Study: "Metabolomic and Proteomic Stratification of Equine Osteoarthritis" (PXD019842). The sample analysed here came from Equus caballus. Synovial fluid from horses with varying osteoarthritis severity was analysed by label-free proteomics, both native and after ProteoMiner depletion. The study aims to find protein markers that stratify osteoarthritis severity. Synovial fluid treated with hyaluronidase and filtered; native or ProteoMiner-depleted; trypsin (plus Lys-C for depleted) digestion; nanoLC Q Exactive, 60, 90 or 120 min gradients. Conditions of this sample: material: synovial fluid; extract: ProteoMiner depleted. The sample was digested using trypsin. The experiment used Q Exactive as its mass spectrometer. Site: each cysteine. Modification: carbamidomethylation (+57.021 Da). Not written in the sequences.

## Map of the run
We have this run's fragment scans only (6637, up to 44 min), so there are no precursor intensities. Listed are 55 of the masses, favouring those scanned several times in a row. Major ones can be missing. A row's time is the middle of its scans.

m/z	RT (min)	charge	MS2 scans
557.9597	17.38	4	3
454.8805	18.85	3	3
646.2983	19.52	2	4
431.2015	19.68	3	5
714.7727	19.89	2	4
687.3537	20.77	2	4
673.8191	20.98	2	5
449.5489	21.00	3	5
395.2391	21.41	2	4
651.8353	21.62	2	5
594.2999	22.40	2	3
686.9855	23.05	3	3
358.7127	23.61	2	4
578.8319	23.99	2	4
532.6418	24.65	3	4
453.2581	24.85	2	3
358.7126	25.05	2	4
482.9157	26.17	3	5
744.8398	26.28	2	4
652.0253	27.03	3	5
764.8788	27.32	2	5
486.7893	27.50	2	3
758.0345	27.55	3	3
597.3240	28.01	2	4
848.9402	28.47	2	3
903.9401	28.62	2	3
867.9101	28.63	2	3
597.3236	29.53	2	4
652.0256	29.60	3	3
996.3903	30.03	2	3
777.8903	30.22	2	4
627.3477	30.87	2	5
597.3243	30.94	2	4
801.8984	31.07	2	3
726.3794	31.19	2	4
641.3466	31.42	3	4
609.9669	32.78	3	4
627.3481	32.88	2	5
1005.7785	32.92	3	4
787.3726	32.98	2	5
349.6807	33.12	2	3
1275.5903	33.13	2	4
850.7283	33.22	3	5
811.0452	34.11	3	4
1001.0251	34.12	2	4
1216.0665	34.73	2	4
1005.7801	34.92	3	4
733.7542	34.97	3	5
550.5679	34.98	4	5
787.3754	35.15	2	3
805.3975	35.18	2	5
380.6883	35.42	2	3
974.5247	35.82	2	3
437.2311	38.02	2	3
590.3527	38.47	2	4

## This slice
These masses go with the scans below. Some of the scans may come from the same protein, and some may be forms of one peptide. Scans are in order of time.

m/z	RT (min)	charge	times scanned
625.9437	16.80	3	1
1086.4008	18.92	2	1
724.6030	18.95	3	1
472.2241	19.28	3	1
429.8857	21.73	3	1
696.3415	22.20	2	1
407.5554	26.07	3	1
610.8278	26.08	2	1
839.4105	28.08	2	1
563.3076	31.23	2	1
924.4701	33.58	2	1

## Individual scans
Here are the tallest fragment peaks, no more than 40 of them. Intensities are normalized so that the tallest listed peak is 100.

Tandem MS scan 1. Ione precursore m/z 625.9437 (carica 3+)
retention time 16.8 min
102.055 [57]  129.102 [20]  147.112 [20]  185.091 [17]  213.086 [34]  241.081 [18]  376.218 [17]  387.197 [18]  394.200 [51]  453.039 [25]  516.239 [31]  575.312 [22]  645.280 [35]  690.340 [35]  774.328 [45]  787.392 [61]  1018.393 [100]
What it could be:
#1 RTEEEEEDAPDAQSAAK (prob. 99%)
Peaks accounted for:
| m/z | ion |
|---|---|
| 102.06 | immonium E |
| 129.10 | y1-H2O |
| 147.11 | y1 |
| 185.09 | internal PD-CO |
| 213.09 | internal PD |
| 376.22 | y4 |
| 387.20 | b3 |
| 394.20 | y8^2+ |
| 516.24 | b4 |
| 575.31 | y6 |
| 645.28 | b5 |
| 690.34 | y7 |
| 774.33 | b6 |
| 787.39 | y8 |
| 1018.39 | b8 |

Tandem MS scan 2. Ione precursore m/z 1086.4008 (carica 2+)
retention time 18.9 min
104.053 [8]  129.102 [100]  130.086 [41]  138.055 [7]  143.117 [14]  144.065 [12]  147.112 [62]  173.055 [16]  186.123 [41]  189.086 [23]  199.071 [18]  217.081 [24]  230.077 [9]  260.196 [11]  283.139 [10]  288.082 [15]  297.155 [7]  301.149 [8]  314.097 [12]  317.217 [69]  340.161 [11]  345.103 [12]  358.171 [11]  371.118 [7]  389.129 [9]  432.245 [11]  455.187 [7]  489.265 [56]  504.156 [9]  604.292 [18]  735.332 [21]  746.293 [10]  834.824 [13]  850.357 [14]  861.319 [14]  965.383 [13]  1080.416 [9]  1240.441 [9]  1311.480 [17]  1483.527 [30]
What it could be:
#1 DTDGDGKGDACDDDMDGDGIK (prob. 99%)
Peaks accounted for:
| m/z | ion |
|---|---|
| 104.05 | immonium M |
| 129.10 | y1-H2O |
| 130.09 | y1-NH3 |
| 147.11 | y1 |
| 173.06 | internal DG |
| 186.12 | internal GK |
| 189.09 | a2 |
| 199.07 | b2-H2O |
| 217.08 | b2 |
| 230.08 | internal GDG |
| 260.20 | y2 |
| 288.08 | internal DGD |
| 301.15 | internal DGK |
| 314.10 | b3-H2O |
| 317.22 | y3 |
| 345.10 | internal DGDG |
| 358.17 | internal GDGK |
| 371.12 | b4-H2O |
| 389.13 | b4 |
| 432.25 | y4 |
| 489.27 | y5 |
| 504.16 | b5 |
| 604.29 | y6 |
| 735.33 | y7 |
| 746.29 | b8 |
| 834.82 | y16^2+ |
| 850.36 | y8 |
| 861.32 | b9 |
| 965.38 | y9 |
| 1080.42 | y10 |
| 1240.44 | y11 |
| 1311.48 | y12 |
| 1483.53 | y14 |

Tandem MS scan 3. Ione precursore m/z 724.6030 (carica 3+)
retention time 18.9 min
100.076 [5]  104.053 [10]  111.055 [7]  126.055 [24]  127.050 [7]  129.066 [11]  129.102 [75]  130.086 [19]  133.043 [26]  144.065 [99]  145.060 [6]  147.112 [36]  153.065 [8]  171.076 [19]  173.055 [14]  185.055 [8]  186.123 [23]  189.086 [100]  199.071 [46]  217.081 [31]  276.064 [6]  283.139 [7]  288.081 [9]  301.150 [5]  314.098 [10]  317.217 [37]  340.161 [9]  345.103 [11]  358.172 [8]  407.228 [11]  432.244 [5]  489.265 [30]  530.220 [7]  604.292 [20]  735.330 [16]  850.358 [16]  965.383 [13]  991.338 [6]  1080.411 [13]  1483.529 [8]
Same neutral mass as scan 2, in a different charge state and at about the same time. The peaks in common include that scan's y4, y5, y6, y7, y8, y9, y10 and y14.
What it could be:
#1 DTDGDGKGDACDDDMDGDGIK (prob. 99%)
Peaks accounted for:
| m/z | ion |
|---|---|
| 104.05 | immonium M |
| 129.10 | y1-H2O |
| 130.09 | y1-NH3 |
| 133.04 | immonium C(cam) |
| 145.06 | internal DG-CO |
| 147.11 | y1 |
| 173.06 | internal DG |
| 186.12 | internal GK |
| 189.09 | a2 |
| 199.07 | b2-H2O |
| 217.08 | b2 |
| 276.06 | internal CD |
| 288.08 | internal DGD |
| 301.15 | internal DGK |
| 314.10 | b3-H2O |
| 317.22 | y3 |
| 345.10 | internal DGDG |
| 358.17 | internal GDGK |
| 432.24 | y4 |
| 489.27 | y5 |
| 604.29 | y6 |
| 735.33 | y7 |
| 850.36 | y8 |
| 965.38 | y9 |
| 1080.41 | y10 |
| 1483.53 | y14 |

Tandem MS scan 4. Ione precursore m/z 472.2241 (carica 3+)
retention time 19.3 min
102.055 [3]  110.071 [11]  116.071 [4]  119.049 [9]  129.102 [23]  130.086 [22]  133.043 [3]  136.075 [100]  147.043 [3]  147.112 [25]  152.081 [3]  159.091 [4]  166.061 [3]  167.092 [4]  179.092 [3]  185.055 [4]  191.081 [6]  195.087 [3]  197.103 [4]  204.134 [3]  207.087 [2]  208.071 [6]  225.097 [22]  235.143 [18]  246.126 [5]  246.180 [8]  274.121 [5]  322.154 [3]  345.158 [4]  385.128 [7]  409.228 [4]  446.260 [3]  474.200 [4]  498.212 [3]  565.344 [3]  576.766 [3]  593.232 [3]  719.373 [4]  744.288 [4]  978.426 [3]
What it could be:
#1 YVDDNQDRYVK (prob. 90%)
Peaks accounted for:
| m/z | ion |
|---|---|
| 129.10 | y1-H2O |
| 130.09 | y1-NH3 |
| 136.08 | immonium Y |
| 147.11 | y1 |
| 235.14 | a2 |
| 246.18 | y2 |
| 565.34 | y4 |
| 576.77 | y9^2+ |
Probably mixed in: SHCIAEVK (2+, m/z 472.24): b2 225.10, b3 385.13, y4 446.26, b4 498.21, y6 719.37

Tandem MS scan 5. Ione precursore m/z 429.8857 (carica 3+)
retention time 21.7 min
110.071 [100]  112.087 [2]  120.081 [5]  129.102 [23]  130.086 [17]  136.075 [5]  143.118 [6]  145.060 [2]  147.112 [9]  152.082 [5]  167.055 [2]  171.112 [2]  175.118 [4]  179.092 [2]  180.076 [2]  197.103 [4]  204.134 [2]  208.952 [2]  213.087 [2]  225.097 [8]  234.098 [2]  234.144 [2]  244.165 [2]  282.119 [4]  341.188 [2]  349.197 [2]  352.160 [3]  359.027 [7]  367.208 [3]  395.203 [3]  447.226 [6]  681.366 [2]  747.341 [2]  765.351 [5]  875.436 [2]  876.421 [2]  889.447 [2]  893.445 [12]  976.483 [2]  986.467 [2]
What it could be:
#1 HSGIPDRFSGSK (prob. 99%)
Peaks accounted for:
| m/z | ion |
|---|---|
| 110.07 | immonium H |
| 112.09 | immonium R-NH3 |
| 120.08 | immonium F |
| 129.10 | y1-H2O |
| 130.09 | y1-NH3 |
| 143.12 | internal GI-CO |
| 145.06 | internal SG |
| 147.11 | y1 |
| 171.11 | internal GI |
| 197.10 | a2 |
| 213.09 | internal PD |
| 225.10 | b2 |
| 234.14 | y2 |
| 282.12 | b3 |
| 341.19 | y6^2+ |
| 367.21 | a4 |
| 395.20 | b4 |
| 447.23 | y8^2+ |
| 681.37 | y6 |
| 875.44 | y8-H2O |
| 876.42 | y8-NH3 |
| 893.45 | y8 |

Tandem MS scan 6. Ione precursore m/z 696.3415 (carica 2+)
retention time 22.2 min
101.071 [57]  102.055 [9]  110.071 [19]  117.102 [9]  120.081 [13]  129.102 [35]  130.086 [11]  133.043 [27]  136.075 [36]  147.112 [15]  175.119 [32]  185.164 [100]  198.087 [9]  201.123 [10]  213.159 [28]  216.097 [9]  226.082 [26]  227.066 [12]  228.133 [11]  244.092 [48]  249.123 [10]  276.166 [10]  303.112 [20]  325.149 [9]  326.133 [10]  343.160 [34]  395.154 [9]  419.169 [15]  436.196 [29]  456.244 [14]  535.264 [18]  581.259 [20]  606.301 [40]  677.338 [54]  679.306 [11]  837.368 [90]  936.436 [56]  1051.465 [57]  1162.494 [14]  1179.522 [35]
What it could be:
#1 LVQDVCAAVCTR (prob. 99%)
Peaks accounted for:
| m/z | ion |
|---|---|
| 101.07 | immonium Q |
| 133.04 | immonium C(cam) |
| 175.12 | y1 |
| 185.16 | a2 |
| 213.16 | b2 |
| 216.10 | internal QD-CO |
| 228.13 | internal VQ |
| 244.09 | internal QD |
| 276.17 | y2 |
| 303.11 | internal CAA |
| 343.16 | internal VQD |
| 419.17 | y3-NH3 |
| 436.20 | y3 |
| 456.24 | b4 |
| 535.26 | y4 |
| 581.26 | y10-H2O^2+ |
| 606.30 | y5 |
| 677.34 | y6 |
| 837.37 | y7 |
| 936.44 | y8 |
| 1051.47 | y9 |
| 1162.49 | y10-NH3 |
| 1179.52 | y10 |

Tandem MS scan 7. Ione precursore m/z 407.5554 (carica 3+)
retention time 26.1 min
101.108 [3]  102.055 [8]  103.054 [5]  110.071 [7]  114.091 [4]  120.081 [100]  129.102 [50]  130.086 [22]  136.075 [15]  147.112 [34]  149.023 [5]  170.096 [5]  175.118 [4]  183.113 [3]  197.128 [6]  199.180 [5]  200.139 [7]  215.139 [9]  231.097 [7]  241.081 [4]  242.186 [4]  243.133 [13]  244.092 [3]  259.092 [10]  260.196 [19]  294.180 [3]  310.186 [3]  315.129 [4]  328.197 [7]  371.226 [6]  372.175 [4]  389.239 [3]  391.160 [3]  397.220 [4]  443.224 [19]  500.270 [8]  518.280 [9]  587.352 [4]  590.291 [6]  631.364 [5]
What it could be:
#1 KAQDFLEELK (prob. 99%)
Peaks accounted for:
| m/z | ion |
|---|---|
| 101.11 | a1 |
| 102.06 | immonium E |
| 120.08 | immonium F |
| 129.10 | y1-H2O |
| 130.09 | y1-NH3 |
| 147.11 | y1 |
| 183.11 | b2-NH3 |
| 200.14 | b2 |
| 215.14 | internal LE-CO |
| 231.10 | internal EE-CO |
| 241.08 | internal EE-H2O |
| 242.19 | y2-H2O |
| 243.13 | internal LE |
| 244.09 | internal QD |
| 259.09 | internal EE |
| 260.20 | y2 |
| 310.19 | b3-H2O |
| 315.13 | internal AQD |
| 328.20 | b3 |
| 371.23 | y3-H2O |
| 372.18 | internal LEE |
| 389.24 | y3 |
| 391.16 | internal QDF |
| 443.22 | b4 |
| 500.27 | y4-H2O |
| 518.28 | y4 |
| 590.29 | b5 |
| 631.36 | y5 |

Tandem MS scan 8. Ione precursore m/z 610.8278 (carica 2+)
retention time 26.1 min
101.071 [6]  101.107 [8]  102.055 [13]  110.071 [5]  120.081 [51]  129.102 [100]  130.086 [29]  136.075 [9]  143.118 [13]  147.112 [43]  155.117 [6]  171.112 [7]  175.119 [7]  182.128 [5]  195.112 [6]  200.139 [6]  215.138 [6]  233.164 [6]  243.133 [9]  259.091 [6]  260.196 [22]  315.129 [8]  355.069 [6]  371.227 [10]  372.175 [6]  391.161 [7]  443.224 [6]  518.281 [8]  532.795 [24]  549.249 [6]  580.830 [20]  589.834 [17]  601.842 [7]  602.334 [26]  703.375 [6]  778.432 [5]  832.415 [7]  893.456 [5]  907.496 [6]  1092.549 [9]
The same neutral mass as scan 7, in a different charge state and at about the same time. The peaks in common include that scan's b2, b4, y1, y2 and y4.
What it could be:
#1 KAQDFLEELK (prob. 99%)
Peaks accounted for:
| m/z | ion |
|---|---|
| 101.07 | immonium Q |
| 101.11 | a1 |
| 102.06 | immonium E |
| 120.08 | immonium F |
| 129.10 | y1-H2O |
| 130.09 | y1-NH3 |
| 147.11 | y1 |
| 182.13 | b2-H2O |
| 200.14 | b2 |
| 260.20 | y2 |
| 315.13 | internal AQD |
| 371.23 | y3-H2O |
| 372.18 | internal LEE |
| 391.16 | internal QDF |
| 443.22 | b4 |
| 518.28 | y4 |
| 703.38 | b6 |
| 778.43 | y6 |
| 832.42 | b7 |
| 893.46 | y7 |
| 1092.55 | y9 |

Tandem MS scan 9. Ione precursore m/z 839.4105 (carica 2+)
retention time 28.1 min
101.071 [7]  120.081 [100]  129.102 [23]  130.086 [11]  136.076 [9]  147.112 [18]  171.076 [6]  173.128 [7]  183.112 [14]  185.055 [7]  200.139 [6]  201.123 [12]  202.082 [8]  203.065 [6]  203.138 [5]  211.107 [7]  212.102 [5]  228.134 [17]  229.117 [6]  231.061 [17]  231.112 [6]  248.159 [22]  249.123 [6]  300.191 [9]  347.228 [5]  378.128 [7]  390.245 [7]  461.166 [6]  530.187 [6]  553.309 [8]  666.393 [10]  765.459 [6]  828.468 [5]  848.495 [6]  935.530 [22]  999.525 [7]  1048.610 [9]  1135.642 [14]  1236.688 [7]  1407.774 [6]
What it could be:
#1 DDFTSLSM[Oxidation]VLYSRK (prob. 99%)
Peaks accounted for:
| m/z | ion |
|---|---|
| 120.08 | immonium F |
| 129.10 | y1-H2O |
| 130.09 | y1-NH3 |
| 136.08 | immonium Y |
| 147.11 | y1 |
| 173.13 | internal SL-CO |
| 183.11 | internal SL-H2O |
| 201.12 | internal SL |
| 203.07 | a2 |
| 231.06 | b2 |
| 231.11 | internal FT-H2O |
| 249.12 | internal FT |
| 378.13 | b3 |
| 390.25 | y3 |
| 461.17 | b4-H2O |
| 553.31 | y4 |
| 666.39 | y5 |
| 765.46 | y6 |
| 848.50 | y7-CH4SO |
| 935.53 | y8-CH4SO |
| 999.53 | y8 |
| 1048.61 | y9-CH4SO |
| 1135.64 | y10-CH4SO |
| 1236.69 | y11-CH4SO |

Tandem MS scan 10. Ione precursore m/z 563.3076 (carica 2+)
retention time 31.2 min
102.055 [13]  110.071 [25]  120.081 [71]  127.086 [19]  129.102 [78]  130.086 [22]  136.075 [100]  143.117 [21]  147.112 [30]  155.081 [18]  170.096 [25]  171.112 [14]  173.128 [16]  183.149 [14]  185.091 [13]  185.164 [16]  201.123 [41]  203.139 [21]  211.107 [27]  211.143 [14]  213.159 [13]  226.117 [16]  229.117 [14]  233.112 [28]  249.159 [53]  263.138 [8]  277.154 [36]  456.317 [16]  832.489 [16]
What it could be: none found

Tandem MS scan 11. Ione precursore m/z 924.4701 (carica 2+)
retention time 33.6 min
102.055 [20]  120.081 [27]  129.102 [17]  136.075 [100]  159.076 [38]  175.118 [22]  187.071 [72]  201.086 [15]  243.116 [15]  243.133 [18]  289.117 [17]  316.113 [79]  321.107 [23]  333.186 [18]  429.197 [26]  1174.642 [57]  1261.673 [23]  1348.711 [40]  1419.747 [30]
What it could be:
#1 DAELASSPELLEFLGTR (prob. 99%)
Peaks accounted for:
| m/z | ion |
|---|---|
| 102.06 | immonium E |
| 120.08 | immonium F |
| 159.08 | a2 |
| 175.12 | y1 |
| 187.07 | b2 |
| 201.09 | internal AE |
| 243.13 | internal EL |
| 316.11 | b3 |
| 333.19 | y3 |
| 429.20 | b4 |
| 1174.64 | y10 |
| 1261.67 | y11 |
| 1348.71 | y12 |
| 1419.75 | y13 |

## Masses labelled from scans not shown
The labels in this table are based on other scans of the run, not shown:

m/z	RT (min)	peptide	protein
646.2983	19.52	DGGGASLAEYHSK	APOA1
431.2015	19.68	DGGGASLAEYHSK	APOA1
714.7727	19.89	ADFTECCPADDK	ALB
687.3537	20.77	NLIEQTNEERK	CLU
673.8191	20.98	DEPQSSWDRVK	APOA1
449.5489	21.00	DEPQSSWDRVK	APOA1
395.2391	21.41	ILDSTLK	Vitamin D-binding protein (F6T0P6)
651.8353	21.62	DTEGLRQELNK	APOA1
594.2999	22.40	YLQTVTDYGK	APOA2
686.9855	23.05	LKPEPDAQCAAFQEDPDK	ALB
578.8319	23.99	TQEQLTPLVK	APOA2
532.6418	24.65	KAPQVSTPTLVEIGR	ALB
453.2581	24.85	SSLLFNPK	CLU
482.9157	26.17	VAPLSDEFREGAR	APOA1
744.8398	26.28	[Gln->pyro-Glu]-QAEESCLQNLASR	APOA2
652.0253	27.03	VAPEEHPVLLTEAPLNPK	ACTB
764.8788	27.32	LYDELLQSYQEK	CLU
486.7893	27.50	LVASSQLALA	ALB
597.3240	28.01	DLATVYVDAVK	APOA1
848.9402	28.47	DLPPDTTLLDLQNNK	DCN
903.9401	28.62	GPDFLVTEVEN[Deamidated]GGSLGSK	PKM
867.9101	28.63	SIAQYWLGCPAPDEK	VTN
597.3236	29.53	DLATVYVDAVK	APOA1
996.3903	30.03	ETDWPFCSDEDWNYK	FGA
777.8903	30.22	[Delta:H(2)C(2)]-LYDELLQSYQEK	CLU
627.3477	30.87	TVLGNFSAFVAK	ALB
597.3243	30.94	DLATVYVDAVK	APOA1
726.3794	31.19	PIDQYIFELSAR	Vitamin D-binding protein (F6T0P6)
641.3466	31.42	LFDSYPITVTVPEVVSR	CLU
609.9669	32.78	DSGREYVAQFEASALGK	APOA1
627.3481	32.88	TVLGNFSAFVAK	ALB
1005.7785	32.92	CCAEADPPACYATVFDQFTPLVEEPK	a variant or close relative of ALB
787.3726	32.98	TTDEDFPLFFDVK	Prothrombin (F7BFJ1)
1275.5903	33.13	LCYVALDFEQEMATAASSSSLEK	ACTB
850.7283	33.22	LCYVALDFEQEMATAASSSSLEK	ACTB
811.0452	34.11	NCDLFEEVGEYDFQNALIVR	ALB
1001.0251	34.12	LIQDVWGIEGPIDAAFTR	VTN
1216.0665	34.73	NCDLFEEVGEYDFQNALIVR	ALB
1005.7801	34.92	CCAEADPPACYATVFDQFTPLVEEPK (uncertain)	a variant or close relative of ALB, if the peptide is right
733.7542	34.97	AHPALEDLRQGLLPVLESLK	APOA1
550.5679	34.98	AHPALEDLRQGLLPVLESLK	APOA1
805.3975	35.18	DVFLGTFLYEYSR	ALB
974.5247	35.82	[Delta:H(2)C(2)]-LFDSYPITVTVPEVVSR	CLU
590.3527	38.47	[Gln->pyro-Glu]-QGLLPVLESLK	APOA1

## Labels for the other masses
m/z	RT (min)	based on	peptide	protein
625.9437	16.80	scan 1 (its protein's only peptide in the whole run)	RTEEEEEDAPDAQSAAK	RGS10 (rests on one peptide)
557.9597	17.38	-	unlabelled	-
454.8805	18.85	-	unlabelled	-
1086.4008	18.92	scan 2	DTDGDGKGDACDDDMDGDGIK	THBS4
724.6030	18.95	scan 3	DTDGDGKGDACDDDMDGDGIK	THBS4
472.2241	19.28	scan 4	YVDDNQDRYVK	CNDP2
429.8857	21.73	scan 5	HSGIPDRFSGSK	IGL
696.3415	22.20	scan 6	LVQDVCAAVCTR	HK3
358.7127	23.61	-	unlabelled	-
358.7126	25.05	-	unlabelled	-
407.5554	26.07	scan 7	KAQDFLEELK	THBS4
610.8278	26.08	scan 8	KAQDFLEELK	THBS4
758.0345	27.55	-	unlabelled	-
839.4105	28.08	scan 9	DDFTSLSM[Oxidation]VLYSRK	Vitamin D-binding protein (F6T0P6)
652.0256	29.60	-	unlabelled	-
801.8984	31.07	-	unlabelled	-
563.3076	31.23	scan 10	unlabelled	-
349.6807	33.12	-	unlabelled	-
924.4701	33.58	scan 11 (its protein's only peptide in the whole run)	DAELASSPELLEFLGTR	HS1BP3 (rests on one peptide)
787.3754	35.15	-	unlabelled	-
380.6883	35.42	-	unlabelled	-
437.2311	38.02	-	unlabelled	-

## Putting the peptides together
- Scans 2, 3, 7 and 8: 2 peptides of Thrombospondin-4 (THBS4, F7E0P3). These scans cover residues 178-187 and 556-576 of its 961 residues.